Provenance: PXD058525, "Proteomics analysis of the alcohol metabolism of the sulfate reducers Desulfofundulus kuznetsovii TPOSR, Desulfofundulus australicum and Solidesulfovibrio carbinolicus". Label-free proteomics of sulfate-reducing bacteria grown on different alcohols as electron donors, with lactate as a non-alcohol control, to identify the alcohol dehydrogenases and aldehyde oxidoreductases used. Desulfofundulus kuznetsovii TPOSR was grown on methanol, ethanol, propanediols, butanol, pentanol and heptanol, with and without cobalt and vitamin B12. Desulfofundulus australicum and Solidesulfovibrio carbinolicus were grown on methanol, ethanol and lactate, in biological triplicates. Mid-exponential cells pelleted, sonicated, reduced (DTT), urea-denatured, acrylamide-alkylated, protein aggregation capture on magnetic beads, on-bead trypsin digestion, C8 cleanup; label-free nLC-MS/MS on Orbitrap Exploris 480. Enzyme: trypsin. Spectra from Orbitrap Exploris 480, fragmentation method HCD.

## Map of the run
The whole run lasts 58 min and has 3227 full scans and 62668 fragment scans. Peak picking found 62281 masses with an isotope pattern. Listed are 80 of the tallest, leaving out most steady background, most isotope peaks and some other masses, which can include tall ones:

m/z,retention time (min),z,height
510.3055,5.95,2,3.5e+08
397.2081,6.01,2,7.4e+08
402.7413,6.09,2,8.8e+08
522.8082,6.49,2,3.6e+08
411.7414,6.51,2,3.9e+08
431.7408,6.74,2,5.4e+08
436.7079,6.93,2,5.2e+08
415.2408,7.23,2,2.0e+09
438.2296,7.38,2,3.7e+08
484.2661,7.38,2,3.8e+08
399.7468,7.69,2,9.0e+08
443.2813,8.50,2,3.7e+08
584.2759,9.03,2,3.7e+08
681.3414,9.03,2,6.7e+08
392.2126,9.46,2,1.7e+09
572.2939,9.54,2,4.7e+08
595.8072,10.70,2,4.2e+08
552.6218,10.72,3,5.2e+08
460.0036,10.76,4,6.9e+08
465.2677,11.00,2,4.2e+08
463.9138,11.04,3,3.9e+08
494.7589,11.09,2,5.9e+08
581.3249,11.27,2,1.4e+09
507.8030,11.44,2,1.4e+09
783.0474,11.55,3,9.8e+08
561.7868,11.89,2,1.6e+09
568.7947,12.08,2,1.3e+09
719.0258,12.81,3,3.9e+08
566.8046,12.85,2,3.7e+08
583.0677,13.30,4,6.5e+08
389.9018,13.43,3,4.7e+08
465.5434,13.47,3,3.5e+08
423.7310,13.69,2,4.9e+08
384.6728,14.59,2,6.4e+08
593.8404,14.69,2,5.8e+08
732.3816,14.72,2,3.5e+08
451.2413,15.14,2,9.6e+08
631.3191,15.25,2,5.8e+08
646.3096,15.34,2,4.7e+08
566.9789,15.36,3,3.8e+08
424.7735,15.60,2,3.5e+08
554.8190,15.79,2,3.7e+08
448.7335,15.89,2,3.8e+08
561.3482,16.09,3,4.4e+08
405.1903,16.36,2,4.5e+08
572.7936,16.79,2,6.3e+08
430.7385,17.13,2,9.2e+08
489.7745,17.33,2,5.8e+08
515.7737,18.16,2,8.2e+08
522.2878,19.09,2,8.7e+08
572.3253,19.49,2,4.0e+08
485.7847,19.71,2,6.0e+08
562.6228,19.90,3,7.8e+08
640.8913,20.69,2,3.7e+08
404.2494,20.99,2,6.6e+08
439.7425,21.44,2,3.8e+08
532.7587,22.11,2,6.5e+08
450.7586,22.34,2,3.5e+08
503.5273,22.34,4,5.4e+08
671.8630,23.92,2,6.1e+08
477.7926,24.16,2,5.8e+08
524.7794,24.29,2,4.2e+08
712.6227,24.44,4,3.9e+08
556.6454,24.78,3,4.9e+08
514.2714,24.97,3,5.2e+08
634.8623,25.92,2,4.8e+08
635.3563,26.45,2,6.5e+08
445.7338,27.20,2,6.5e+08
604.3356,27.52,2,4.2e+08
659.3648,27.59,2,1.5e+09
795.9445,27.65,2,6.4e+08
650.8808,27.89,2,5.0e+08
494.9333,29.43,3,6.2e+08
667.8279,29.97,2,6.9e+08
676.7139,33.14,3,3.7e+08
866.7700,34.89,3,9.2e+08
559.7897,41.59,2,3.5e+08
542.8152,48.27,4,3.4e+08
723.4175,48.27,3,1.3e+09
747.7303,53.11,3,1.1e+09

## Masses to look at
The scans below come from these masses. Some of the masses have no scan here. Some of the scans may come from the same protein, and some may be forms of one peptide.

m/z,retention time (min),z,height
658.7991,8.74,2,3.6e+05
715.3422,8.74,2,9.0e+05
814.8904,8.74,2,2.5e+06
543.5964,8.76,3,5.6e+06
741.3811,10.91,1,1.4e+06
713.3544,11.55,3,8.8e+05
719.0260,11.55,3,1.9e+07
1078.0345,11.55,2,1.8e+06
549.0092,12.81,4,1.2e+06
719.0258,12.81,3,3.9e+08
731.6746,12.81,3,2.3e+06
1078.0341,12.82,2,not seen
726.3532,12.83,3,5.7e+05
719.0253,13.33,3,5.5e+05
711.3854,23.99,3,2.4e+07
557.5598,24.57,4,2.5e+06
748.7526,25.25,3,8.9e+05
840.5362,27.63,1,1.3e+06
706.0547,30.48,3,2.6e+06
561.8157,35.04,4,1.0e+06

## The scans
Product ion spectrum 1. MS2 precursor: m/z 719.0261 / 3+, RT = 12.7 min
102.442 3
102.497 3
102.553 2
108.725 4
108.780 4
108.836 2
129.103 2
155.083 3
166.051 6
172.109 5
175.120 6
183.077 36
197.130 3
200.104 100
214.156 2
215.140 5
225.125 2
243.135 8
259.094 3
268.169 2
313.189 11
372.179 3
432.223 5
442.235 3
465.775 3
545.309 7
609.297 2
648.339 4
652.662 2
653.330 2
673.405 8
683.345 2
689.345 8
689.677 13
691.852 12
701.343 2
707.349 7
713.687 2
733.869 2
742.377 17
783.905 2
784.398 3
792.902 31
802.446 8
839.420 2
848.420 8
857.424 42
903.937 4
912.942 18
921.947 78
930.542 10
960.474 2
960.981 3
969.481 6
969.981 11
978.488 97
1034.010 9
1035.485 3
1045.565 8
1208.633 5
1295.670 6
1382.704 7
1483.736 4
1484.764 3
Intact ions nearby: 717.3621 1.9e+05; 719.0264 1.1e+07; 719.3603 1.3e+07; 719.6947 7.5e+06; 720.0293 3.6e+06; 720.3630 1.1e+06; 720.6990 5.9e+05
Matched peaks:
b2 200.104
y16++ 978.488
y15++ 921.947
y14++ 857.424
b2-NH3 183.077
y13++ 792.902
y15-H2O++ 912.942
y12++ 742.377
y11++ 691.852
y16-NH3++ 969.981
b3 313.189
y7 930.542
y17-NH3++ 1034.010
y14-H2O++ 848.420
int. IE 243.135
y5 673.405
y6 802.446
y8 1045.565
y4 545.309
y11 1382.704
y16-H2O++ 969.481
y10 1295.670
y1 175.120
int. IE-CO 215.140
a2 172.109
y3 432.223
y9 1208.633
y12 1483.736
y10++ 648.339
int. IEE 372.179
b4 442.235
y7++ 465.775
int. EE 259.094
y11-NH3++ 683.345
y16+++ 652.662
y12-NH3++ 733.869
int. IE-H2O 225.125
Peptide: AQIEETTSSYDKEKLQER
Estimated probability: 99%
Source protein: Chaperonin GroEL (groL, A0A4V0YRB5, Solidesulfovibrio carbinolicus)

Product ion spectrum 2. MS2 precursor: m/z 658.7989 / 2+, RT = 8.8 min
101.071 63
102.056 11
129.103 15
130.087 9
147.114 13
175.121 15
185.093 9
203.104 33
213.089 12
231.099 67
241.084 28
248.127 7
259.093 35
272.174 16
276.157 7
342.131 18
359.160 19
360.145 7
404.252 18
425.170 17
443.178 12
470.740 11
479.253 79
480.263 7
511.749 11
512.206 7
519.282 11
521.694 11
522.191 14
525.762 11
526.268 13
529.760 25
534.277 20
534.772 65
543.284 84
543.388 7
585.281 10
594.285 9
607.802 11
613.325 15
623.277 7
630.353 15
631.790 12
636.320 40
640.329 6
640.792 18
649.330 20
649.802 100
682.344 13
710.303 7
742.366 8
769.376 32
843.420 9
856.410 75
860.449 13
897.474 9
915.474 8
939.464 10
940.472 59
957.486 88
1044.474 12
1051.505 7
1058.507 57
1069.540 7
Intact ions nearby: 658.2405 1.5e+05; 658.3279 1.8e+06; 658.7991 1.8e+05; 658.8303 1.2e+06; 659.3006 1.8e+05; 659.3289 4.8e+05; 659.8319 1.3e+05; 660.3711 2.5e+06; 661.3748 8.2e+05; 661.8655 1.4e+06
Matched peaks:
p-H2O++ 649.802
y7 856.410
a2 231.099
y9 1058.507
b2 259.093
y6 769.376
b2-H2O 241.084
y9++ 529.760
b3-H2O 342.131
y3 404.252
y1-H2O 129.103
y1 147.114
y5 682.344
b4-H2O 443.178
a1 102.056
y4 519.282
y10++ 594.285
y1-NH3 130.087
b3 360.145
y2 276.157
Peptide: EETTSSYDKEK
Estimated probability: 99%
Source protein: Chaperonin GroEL (groL, A0A4V0YRB5, Solidesulfovibrio carbinolicus)

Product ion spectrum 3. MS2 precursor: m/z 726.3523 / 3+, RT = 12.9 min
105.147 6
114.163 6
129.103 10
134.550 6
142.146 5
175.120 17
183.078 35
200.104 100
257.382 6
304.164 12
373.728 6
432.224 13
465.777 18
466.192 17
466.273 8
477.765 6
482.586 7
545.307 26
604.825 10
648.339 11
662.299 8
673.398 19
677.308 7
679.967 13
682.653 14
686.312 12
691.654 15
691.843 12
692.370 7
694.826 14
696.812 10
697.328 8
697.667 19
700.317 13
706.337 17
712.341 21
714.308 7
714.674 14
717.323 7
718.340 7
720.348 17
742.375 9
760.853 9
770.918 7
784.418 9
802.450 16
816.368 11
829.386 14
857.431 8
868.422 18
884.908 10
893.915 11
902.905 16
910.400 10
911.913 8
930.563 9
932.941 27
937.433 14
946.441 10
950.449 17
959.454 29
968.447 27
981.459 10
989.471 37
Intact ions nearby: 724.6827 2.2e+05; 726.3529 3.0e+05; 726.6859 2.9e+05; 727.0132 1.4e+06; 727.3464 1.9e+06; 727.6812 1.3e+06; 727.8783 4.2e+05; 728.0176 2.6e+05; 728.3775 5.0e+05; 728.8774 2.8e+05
Relative to scan 1, the neutral mass is about 21.98 Da heavier. Recurring here: that scan's y3, y4, y5, y6, y7++, y10++, y11++ and y12++. Moved by the same mass, divided by the ion's charge: scan 1's y14++ to 868.422, y15++ to 932.941, y16++ to 989.471.
Matched peaks:
b2 200.104
y16++ 989.471
b2-NH3 183.078
y15++ 932.941
y4 545.307
y5 673.398
y7++ 465.777
y14++ 868.422
y1 175.120
p-H2O+++ 720.348
y6 802.450
b16++ 937.433
y3 432.224
y2 304.164
y11++ 691.843
y10++ 648.339
y9++ 604.825
y12++ 742.375
Peptide: AQIEETTSSYDKEKLQER with a sodium ion in place of a proton (+21.982 Da) (unlocalised)
Estimated probability: 90%
Source protein: Chaperonin GroEL (groL, A0A4V0YRB5, Solidesulfovibrio carbinolicus)

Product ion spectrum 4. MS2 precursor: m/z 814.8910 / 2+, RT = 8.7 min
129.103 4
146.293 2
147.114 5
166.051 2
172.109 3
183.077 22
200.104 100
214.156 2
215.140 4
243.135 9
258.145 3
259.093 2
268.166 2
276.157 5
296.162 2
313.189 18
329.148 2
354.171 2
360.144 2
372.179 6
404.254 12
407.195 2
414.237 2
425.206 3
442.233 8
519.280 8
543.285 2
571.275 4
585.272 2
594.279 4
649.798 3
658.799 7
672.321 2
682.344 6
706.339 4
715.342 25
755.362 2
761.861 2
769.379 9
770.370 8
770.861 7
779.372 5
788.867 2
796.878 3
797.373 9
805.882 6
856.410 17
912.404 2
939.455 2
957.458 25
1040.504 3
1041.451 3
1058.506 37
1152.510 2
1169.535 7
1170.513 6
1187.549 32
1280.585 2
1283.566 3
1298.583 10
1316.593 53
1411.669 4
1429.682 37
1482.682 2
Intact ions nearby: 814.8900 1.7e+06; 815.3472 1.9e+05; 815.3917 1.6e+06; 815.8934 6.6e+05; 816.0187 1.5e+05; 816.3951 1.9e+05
Relative to scan 2, this peptide measures about 312.18 Da heavier. The two peak together, so the shorter may have broken off the longer in the ion source. Shared peaks include that scan's y2, y3, y4, y5, y6, y7, y9 and y10++. Shifted by that mass: scan 2's b2 to 571.275 (b5 here), b3 to 672.321 (b6 here).
Matched peaks:
b2 200.104
y11 1316.593
y12 1429.682
y9 1058.506
y10 1187.549
y12++ 715.342
y8 957.458
b2-NH3 183.077
b3 313.189
y7 856.410
y3 404.254
y11-H2O 1298.583
y6 769.379
int. IE 243.135
y4 519.280
y13-H2O++ 770.370
b4 442.233
y10-H2O 1169.535
y11++ 658.799
y13-NH3++ 770.861
y5 682.344
p-H2O++ 805.882
int. IEE 372.179
y10-NH3 1170.513
y13++ 779.372
y1 147.114
y2 276.157
b5 571.275
y1-H2O 129.103
y12-H2O 1411.669
int. IE-CO 215.140
y10++ 594.279
y12-H2O++ 706.339
y11-H2O++ 649.798
a2 172.109
b4-NH3 425.206
y2-H2O 258.145
y9-H2O 1040.504
b7-H2O 755.362
int. EE 259.093
b6 672.321
a4 414.237
y8-H2O 939.455
y10-H2O++ 585.272
int. YDK 407.195
b3-NH3 296.162
int. IEE-H2O 354.171
int. EET 360.144
Peptide: AQIEETTSSYDKEK
Estimated probability: 99%
Source protein: Chaperonin GroEL (groL, A0A4V0YRB5, Solidesulfovibrio carbinolicus)

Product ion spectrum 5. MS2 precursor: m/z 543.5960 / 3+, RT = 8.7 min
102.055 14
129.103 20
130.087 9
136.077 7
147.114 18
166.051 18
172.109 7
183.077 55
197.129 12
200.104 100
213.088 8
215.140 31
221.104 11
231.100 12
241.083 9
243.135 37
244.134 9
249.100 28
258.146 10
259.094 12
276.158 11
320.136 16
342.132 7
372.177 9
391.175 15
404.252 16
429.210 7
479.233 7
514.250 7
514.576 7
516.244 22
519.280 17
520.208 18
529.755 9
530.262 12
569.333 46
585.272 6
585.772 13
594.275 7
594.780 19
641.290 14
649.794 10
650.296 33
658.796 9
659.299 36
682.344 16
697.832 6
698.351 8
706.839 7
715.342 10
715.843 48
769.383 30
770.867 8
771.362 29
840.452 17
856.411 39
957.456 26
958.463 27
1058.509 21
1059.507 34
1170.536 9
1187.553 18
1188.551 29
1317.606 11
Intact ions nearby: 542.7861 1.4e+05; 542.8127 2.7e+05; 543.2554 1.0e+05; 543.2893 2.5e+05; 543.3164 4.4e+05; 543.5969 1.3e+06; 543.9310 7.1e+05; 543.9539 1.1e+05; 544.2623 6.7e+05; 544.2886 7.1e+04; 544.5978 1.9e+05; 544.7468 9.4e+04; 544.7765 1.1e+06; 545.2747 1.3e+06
Same neutral mass as scan 4, at another charge and at about the same time. The peaks in common include that scan's y6, y7, y8, y9, y10, y10++, y11++ and y12++.
Matched peaks:
b2 200.104
b2-NH3 183.077
y7 856.411
int. IE 243.135
int. IE-CO 215.140
y6 769.383
y8 isotope 958.463
y8 957.456
y9 1058.509
y1-H2O 129.103
y1 147.114
y10 1187.553
y4 519.280
y5 682.344
y3 404.252
Imm-E 102.055
y10-NH3++ 585.772
int. ET 231.100
int. EE 259.094
y2 276.158
y12++ 715.342
y11-H2O++ 649.794
y2-H2O 258.146
y10-NH3 1170.536
y1-NH3 130.087
y11++ 658.796
y9++ 529.755
int. IEE 372.177
int. EE-H2O 241.083
y13-NH3++ 770.867
int. ET-H2O 213.088
y10++ 594.275
a2 172.109
Imm-Y 136.077
y8++ 479.233
y10-H2O++ 585.272
Peptide: AQIEETTSSYDKEK
Estimated probability: 99%
Source protein: Chaperonin GroEL (groL, A0A4V0YRB5, Solidesulfovibrio carbinolicus)

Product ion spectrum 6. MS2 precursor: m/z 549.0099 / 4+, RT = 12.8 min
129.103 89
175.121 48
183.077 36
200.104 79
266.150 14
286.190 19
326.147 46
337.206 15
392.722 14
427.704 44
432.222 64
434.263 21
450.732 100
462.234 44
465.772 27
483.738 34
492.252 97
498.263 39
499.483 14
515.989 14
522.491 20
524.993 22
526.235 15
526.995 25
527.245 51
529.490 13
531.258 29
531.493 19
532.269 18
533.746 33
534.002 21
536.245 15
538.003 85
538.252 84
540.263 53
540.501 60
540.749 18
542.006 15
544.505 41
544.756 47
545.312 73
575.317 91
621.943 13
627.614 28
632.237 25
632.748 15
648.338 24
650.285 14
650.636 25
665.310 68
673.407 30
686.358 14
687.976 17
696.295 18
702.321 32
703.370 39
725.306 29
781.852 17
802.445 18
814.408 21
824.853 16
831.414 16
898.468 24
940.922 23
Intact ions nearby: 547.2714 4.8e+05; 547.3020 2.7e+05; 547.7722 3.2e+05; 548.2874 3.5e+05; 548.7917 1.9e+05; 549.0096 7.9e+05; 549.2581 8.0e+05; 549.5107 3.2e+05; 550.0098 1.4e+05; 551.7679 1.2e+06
Against scan 1, the neutral mass is about 37.95 Da heavier. Recurring here: scan 1's b2, y1, y3, y4, y5, y6, y7++ and y10++. Shifted by that mass, divided by the ion's charge: scan 1's y15++ to 940.922, y16+++ to 665.310.
Matched peaks:
b2 200.104
y4 545.312
y16+++ 665.310
y3 432.222
y1 175.121
p-NH3++++ 544.756
p-H2O++++ 544.505
b2-NH3 183.077
y5 673.407
y15+++ 627.614
y7++ 465.772
y10++ 648.338
y15++ 940.922
b12++ 696.295
y6 802.445
b14++ 824.853
y5++ 337.206
y6-H2O++ 392.722
Peptide: AQIEETTSSYDKEKLQER with a calcium ion in place of two protons (+37.947 Da); the site is not settled
Estimated probability: 90%
Source protein: Chaperonin GroEL (groL, A0A4V0YRB5, Solidesulfovibrio carbinolicus)

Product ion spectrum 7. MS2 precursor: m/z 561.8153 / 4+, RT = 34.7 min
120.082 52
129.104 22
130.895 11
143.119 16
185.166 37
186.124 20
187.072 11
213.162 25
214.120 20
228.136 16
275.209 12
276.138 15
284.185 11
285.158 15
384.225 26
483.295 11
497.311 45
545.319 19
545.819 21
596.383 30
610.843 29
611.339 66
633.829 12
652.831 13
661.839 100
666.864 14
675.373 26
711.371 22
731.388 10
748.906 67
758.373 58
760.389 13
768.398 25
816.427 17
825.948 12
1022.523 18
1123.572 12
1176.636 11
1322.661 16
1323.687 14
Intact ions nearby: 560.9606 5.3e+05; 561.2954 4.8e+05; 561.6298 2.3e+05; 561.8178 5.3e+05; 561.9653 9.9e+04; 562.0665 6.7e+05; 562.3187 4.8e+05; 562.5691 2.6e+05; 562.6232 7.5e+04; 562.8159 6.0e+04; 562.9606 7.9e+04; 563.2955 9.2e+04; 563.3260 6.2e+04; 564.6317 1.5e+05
Matched peaks:
y12++ 661.839
b6 497.311
a2 185.166
b7 596.383
int. INVG 384.225
b2 213.162
y14++ 768.398
y1-H2O 129.104
y13++ 711.371
int. VGG 214.120
y8 1022.523
y15-NH3++ 816.427
y12 1322.661
int. GVA 228.136
int. GGVA 285.158
y12-H2O++ 652.831
y2 275.209
y9 1123.572
Peptide: IVGGVAVINVGAATETEMKEKK
Estimated probability: 90%
Source protein: Chaperonin GroEL (groL, A0A4V0YRB5, Solidesulfovibrio carbinolicus)

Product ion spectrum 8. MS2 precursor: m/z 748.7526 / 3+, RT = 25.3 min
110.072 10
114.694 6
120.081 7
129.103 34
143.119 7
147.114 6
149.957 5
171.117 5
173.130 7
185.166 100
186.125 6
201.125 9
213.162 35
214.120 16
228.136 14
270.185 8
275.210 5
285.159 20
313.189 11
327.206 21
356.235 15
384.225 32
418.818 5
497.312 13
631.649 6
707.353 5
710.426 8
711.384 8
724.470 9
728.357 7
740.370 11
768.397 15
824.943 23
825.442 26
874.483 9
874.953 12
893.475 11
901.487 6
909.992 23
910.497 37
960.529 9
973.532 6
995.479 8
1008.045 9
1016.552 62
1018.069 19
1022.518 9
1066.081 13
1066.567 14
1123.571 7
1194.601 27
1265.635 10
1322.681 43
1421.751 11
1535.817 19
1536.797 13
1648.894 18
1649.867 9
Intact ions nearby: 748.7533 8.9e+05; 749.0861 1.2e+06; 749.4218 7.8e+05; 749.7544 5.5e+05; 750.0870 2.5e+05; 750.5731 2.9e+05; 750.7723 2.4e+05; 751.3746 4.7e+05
The same neutral mass as scan 7, in a different charge state, but 9 min earlier. Recurring here: that scan's b2, b6, y2, y8, y9, y12, y13++ and y14++.
Matched peaks:
a2 185.166
y20++ 1016.552
y12 1322.681
y17++ isotope 910.497
b2 213.162
y1-H2O 129.103
int. INVG 384.225
y10 1194.601
y15++ isotope 825.442
y15++ 824.943
y17++ 909.992
b4 327.206
int. GGVA 285.159
y15 1648.894
int. NV 214.120
y14++ 768.397
int. IN 228.136
b6 497.312
y21++ 1066.081
y7 893.475
int. VGGV 313.189
y13 1421.751
y11 1265.635
y16++ 874.483
y20-NH3++ 1008.045
y8 1022.518
y13++ 711.384
b3 270.185
y9 1123.571
y17-NH3++ 901.487
y1 147.114
int. NV-CO 186.125
y2 275.210
Peptide: IVGGVAVINVGAATETEMKEKK
Estimated probability: 99%
Source protein: Chaperonin GroEL (groL, A0A4V0YRB5, Solidesulfovibrio carbinolicus)

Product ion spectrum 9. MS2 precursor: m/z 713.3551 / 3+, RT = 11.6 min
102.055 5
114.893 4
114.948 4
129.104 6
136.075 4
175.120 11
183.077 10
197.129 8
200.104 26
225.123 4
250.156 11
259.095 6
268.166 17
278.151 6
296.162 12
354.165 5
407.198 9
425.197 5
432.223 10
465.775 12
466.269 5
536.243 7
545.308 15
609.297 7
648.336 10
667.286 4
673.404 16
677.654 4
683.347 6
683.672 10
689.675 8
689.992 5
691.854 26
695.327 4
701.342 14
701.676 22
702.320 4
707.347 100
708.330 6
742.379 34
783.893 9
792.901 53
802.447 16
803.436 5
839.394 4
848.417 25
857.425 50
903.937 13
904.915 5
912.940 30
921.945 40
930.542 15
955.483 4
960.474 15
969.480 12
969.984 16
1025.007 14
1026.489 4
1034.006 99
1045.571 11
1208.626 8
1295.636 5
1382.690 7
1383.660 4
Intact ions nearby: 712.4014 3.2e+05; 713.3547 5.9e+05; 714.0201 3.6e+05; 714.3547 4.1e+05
Matched peaks: no assignments
Peptide: unassigned

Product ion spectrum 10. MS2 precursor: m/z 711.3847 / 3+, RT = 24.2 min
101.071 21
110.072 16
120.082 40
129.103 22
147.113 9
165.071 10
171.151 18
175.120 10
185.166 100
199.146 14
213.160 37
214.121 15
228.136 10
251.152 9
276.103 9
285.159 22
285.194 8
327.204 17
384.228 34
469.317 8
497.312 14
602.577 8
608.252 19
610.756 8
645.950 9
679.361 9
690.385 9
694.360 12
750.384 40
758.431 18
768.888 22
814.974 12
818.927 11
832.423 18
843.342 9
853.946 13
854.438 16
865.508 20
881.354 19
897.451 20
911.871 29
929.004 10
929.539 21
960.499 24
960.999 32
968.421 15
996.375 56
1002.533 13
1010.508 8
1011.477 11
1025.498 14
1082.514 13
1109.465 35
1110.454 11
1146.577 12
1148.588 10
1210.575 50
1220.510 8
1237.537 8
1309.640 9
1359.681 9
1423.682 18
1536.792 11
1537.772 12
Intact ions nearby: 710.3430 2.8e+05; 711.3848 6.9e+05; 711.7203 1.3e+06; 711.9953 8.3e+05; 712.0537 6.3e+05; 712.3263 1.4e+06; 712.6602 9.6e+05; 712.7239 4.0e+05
Compared with scan 7, this peptide measures about 112.10 Da lighter. The peaks in common include that scan's b2 and b6. Shifted by that mass: that scan's y9 to 1011.477 (y8 here), y12 to 1210.575 (y11 here).
Matched peaks:
a2 185.166
y11 1210.575
b2 213.160
int. INVG 384.228
y19++ isotope 960.999
y19++ 960.499
y14++ 768.888
int. GGVA 285.159
y1-H2O 129.103
y13 1423.682
b4 327.204
int. VGG 214.121
b6 497.312
y9 1082.514
y16++ 853.946
y11-CH4SO 1146.577
y8 1011.477
y14 1536.792
b19++ 929.004
int. GVA 228.136
y12 1309.640
y13-CH4SO 1359.681
y1 147.113
a6 469.317
Peptide: IVGGVAVINVGAATETEM(ox)KEK
Estimated probability: 99%
Source protein: Chaperonin GroEL (groL, A0A4V0YRB5, Solidesulfovibrio carbinolicus)

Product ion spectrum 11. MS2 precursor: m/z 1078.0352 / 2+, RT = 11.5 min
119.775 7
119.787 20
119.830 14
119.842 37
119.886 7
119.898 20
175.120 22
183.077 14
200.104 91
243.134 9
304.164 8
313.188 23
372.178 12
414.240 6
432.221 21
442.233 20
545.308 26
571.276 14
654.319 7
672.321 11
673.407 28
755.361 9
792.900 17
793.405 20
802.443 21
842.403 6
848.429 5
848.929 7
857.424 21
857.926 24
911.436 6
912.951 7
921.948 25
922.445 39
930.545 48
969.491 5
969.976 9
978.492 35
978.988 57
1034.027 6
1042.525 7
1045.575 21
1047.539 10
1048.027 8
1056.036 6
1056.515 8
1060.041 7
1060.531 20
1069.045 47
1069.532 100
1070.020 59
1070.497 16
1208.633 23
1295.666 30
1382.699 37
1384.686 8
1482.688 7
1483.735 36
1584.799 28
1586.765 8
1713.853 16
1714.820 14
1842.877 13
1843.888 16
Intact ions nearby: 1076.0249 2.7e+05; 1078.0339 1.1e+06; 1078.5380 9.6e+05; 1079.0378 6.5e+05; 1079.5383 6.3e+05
The same neutral mass as scan 1, at another charge. The peaks in common include scan 1's y9, y10, y11, y12, y13++, y14++, y15++ and y16++.
Matched peaks:
p-NH3++ 1069.532
b2 200.104
y16++ isotope 978.988
y7 930.545
p-H2O++ 1069.045
y15++ isotope 922.445
y11 1382.699
y12 1483.735
y16++ 978.492
y10 1295.666
y5 673.407
y13 1584.799
y4 545.308
y15++ 921.948
y14++ isotope 857.926
y9 1208.633
b3 313.188
y1 175.120
y8 1045.575
y14++ 857.424
y6 802.443
y3 432.221
y13++ isotope 793.405
b4 442.233
y13++ 792.900
y15 isotope 1843.888
y14 1713.853
b2-NH3 183.077
b5 571.276
y15 1842.877
int. IEE 372.178
b6 672.321
b7-H2O 755.361
int. IE 243.134
y16-NH3++ 969.976
y2 304.164
y17++ 1042.525
y14-H2O++ isotope 848.929
y15-H2O++ 912.951
b6-H2O 654.319
b13 1482.688
a4 414.240
b8-H2O 842.403
y16-H2O++ 969.491
y14-H2O++ 848.429
Peptide: AQIEETTSSYDKEKLQER
Estimated probability: 99%
Source protein: Chaperonin GroEL (groL, A0A4V0YRB5, Solidesulfovibrio carbinolicus)

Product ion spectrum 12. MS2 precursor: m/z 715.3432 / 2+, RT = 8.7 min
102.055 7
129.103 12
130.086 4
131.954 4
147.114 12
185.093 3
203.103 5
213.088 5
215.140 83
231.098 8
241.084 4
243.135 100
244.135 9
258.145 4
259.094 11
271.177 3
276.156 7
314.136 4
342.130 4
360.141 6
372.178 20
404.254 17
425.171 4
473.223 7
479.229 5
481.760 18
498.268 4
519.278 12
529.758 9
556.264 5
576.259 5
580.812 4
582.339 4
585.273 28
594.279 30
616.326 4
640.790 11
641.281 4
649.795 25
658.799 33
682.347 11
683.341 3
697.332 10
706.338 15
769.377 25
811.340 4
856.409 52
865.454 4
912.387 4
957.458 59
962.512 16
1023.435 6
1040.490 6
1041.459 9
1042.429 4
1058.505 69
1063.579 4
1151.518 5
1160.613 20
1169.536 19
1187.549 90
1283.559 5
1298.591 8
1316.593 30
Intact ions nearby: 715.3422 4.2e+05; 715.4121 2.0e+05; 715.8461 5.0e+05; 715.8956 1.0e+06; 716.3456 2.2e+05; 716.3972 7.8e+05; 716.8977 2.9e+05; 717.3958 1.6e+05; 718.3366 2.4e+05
Against scan 2, this peptide measures about 113.09 Da heavier. The two peak together, so the shorter may have broken off the longer in the ion source. Shared peaks include that scan's y3, y4, y5, y6, y7, y9, y9++ and y10++. Shifted by that mass: scan 2's b2 to 372.178 (b3 here), b3 to 473.223 (b4 here).
Matched peaks:
b2 243.135
y10 1187.549
a2 215.140
y9 1058.505
y8 957.458
y7 856.409
y11++ 658.799
y11 1316.593
y10++ 594.279
y10-H2O++ 585.273
y6 769.377
y11-H2O++ 649.795
b3 372.178
y10-H2O 1169.536
y3 404.254
p-H2O++ 706.338
y1-H2O 129.103
y1 147.114
y4 519.278
y5 682.347
int. EE 259.094
y9++ 529.758
y11-H2O 1298.591
int. ET 231.098
b4 473.223
y2 276.156
Imm-E 102.055
y9-H2O 1040.490
int. EET 360.141
b5-H2O 556.264
b11 1283.559
int. TT 203.103
y8++ 479.229
int. ET-H2O 213.088
y1-NH3 130.086
int. EET-H2O 342.130
int. EE-H2O 241.084
y2-H2O 258.145
int. TT-H2O 185.093
Peptide: IEETTSSYDKEK
Estimated probability: 99%
Source protein: Chaperonin GroEL (groL, A0A4V0YRB5, Solidesulfovibrio carbinolicus)

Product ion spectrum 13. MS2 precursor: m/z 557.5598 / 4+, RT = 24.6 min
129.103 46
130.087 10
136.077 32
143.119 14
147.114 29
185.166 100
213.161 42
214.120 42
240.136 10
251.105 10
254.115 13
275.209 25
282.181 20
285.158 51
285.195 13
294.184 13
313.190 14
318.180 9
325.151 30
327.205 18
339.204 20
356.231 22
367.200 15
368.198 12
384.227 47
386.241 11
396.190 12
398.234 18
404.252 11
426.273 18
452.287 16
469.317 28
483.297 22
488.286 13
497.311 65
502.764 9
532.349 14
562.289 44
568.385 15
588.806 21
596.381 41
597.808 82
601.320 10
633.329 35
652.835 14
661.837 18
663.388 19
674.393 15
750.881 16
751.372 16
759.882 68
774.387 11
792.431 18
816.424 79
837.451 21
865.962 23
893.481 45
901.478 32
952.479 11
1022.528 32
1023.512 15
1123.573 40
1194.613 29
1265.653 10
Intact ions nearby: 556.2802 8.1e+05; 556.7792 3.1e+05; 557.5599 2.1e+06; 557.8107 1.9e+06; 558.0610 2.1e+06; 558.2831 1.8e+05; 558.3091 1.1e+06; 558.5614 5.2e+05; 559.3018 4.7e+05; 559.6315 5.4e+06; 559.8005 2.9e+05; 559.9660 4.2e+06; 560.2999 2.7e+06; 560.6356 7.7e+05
Compared with scan 7, this peptide measures about 17.02 Da lighter. Recurring here: scan 7's b2, b6, b7, y2, y8, y9 and y12++. Shifted by that mass, divided by the ion's charge: that scan's y14++ to 759.882.
Matched peaks:
a2 185.166
y10++ 597.808
y15++ 816.424
y14++ 759.882
b6 497.311
int. GGVA 285.158
y1-H2O 129.103
y7 893.481
y9++ 562.289
int. VGG 214.120
b2 213.161
b7 596.381
y9 1123.573
y11++ 633.329
y8 1022.528
y17++ 901.478
int. N(-nh3)VGA 325.151
y10 1194.613
y1 147.114
a6 469.317
y2 275.209
y16++ 865.962
y10-H2O++ 588.806
y5 663.388
y12++ 661.837
b4 327.205
b5 426.273
y6 792.431
y14-H2O++ 750.881
y14-NH3++ 751.372
int. IN(-nh3)VG 367.200
a7 568.385
y4 532.349
y12-H2O++ 652.835
int. VGGV 313.190
int. N(-nh3)VG 254.115
y3 404.252
y3-H2O 386.241
y17+++ 601.320
y11 1265.653
y1-NH3 130.087
y8-H2O++ 502.764
Peptide: IVGGVAVIN(-nh3)VGAATETEMKEKK
Estimated probability: 75%
Source protein: Chaperonin GroEL (groL, A0A4V0YRB5, Solidesulfovibrio carbinolicus), if the peptide is right

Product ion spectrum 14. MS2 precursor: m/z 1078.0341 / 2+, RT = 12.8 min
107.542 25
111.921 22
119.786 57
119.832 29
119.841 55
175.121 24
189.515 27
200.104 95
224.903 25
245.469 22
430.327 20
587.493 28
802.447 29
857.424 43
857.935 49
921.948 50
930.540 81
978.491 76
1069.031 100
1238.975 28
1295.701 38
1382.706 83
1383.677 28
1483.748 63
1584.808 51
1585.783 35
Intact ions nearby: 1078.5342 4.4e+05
The same precursor as scan 11. Recurring here: that scan's y6, y7, y11, y12, y13, y14++, y15++ and y16++.
Matched peaks:
p-H2O++ 1069.031
b2 200.104
y11 1382.706
y7 930.540
y16++ 978.491
y12 1483.748
y13 1584.808
y15++ 921.948
y14++ 857.424
y6 802.447
y1 175.121
Peptide: AQIEETTSSYDKEKLQER
Estimated probability: 99%
Source protein: Chaperonin GroEL (groL, A0A4V0YRB5, Solidesulfovibrio carbinolicus)

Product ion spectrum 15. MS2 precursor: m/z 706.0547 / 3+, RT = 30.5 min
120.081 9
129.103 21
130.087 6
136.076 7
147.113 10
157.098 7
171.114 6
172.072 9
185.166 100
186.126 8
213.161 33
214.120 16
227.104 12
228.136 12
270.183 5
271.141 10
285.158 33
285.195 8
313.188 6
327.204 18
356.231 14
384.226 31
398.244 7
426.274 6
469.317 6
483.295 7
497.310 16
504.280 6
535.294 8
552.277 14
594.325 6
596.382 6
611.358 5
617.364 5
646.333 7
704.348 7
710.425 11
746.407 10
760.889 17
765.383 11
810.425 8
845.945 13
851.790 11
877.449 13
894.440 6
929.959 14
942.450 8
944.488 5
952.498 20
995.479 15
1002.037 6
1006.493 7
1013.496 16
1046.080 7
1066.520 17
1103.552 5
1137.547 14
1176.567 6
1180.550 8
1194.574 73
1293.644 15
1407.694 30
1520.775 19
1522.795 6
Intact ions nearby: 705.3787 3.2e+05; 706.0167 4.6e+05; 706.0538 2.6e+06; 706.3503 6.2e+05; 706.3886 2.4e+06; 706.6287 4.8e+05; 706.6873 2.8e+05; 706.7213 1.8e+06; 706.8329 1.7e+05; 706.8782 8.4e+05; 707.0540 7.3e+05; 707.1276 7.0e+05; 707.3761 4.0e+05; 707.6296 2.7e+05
Relative to scan 10, this peptide measures about 15.99 Da lighter. The peaks in common include that scan's b2, b4, b6 and y1. Moved by the same mass: that scan's y8 to 995.479, y9 to 1066.520, y11 to 1194.574, y12 to 1293.644, y13 to 1407.694.
Matched peaks:
a2 185.166
y11 1194.574
b2 213.161
int. GGVA 285.158
int. INVG 384.226
y13 1407.694
y1-H2O 129.103
y19++ 952.498
y14 1520.775
b4 327.204
y14++ 760.889
y9 1066.520
b6 497.310
int. NV 214.120
y12 1293.644
y8 995.479
y10 1137.547
y16++ 845.945
int. IN 228.136
y6 765.383
int. NVG 271.141
y1 147.113
y15++ 810.425
y4 535.294
int. NV-CO 186.126
y5-H2O 646.333
y13++ 704.348
int. VG 157.098
int. AVIN 398.244
a6 469.317
b5 426.274
y20++ 1002.037
int. VA 171.114
b7 596.382
y1-NH3 130.087
int. VGGV 313.188
y11-H2O 1176.567
b3 270.183
Peptide: IVGGVAVINVGAATETEMKEK
Estimated probability: 99%
Source protein: Chaperonin GroEL (groL, A0A4V0YRB5, Solidesulfovibrio carbinolicus)
Probably co-isolated: FALMHVADGAPEMELSQAAK/3 at m/z 706.02, with y5 504.280, y6 617.364, y7 746.407, y8 877.449, b9 942.450, y9 1006.493, b10 1013.496, y10 1103.552

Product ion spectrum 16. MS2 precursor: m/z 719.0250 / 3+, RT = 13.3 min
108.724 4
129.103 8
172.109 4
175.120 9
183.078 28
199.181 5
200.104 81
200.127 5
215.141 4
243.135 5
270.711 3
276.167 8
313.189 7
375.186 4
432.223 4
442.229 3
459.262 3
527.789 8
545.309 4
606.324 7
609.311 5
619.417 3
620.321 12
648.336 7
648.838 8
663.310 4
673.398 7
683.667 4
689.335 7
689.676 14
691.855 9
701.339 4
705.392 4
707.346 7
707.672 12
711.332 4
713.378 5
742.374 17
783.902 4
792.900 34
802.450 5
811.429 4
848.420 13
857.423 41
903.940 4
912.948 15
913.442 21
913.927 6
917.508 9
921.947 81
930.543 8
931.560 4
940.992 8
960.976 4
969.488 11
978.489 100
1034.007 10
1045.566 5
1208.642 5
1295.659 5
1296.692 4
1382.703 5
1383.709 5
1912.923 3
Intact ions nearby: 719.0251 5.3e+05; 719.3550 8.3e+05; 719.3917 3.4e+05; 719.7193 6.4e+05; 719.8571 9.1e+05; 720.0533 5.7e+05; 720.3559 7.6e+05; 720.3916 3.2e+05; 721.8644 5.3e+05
The same neutral mass as scan 14, at another charge and at about the same time. The peaks in common include that scan's b2, y1, y6, y7, y11, y14++, y15++ and y16++.
Matched peaks:
y16++ 978.489
y15++ 921.947
b2 200.104
y14++ 857.423
y13++ 792.900
b2-NH3 183.078
y15-NH3++ 913.442
y12++ 742.374
y15-H2O++ 912.948
y14-H2O++ 848.420
y16-H2O++ 969.488
y17-NH3++ 1034.007
y11++ 691.855
y1 175.120
y7 930.543
y10++ isotope 648.838
y10++ 648.336
b3 313.189
y5 673.398
y6 802.450
y11 isotope 1383.709
int. IE 243.135
y8 1045.566
y10 1295.659
y9 1208.642
y11 1382.703
y13-H2O++ 783.902
y4 545.309
a2 172.109
int. IE-CO 215.141
y3 432.223
b4 442.229
Peptide: AQIEETTSSYDKEKLQER
Estimated probability: 99%
Source protein: Chaperonin GroEL (groL, A0A4V0YRB5, Solidesulfovibrio carbinolicus)

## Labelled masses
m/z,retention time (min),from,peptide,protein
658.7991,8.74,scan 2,EETTSSYDKEK,groL
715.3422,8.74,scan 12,IEETTSSYDKEK,groL
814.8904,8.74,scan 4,AQIEETTSSYDKEK,groL
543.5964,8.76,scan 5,AQIEETTSSYDKEK,groL
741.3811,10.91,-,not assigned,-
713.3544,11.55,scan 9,not assigned,-
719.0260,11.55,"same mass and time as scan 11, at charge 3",AQIEETTSSYDKEKLQER,groL
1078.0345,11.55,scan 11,AQIEETTSSYDKEKLQER,groL
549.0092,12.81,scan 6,"AQIEETTSSYDKEKLQER and a calcium ion in place of two protons (+37.947 Da), position not fixed by the fragments",groL
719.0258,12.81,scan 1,AQIEETTSSYDKEKLQER,groL
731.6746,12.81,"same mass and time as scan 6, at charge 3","AQIEETTSSYDKEKLQER and a calcium ion in place of two protons (+37.947 Da), position not fixed by the fragments",groL
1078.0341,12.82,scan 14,AQIEETTSSYDKEKLQER,groL
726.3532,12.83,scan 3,"AQIEETTSSYDKEKLQER and a sodium ion in place of a proton (+21.982 Da), position not fixed by the fragments",groL
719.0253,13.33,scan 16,AQIEETTSSYDKEKLQER,groL
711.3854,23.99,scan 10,IVGGVAVINVGAATETEM(ox)KEK,groL
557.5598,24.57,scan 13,IVGGVAVIN(-nh3)VGAATETEMKEKK (uncertain),"groL, if the peptide is right"
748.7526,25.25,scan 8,IVGGVAVINVGAATETEMKEKK,groL
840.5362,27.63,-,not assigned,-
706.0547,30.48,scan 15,IVGGVAVINVGAATETEMKEK,groL
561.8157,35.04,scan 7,IVGGVAVINVGAATETEMKEKK,groL

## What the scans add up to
- Scans 1, 2, 3, 4, 5, 6, 7, 8, 10, 11, 12, 14, 15 and 16: 6 peptides of Chaperonin GroEL (groL, A0A4V0YRB5, Solidesulfovibrio carbinolicus). These scans cover residues 351-368 and 372-393 of its 546 residues. Scan 13 may belong here too.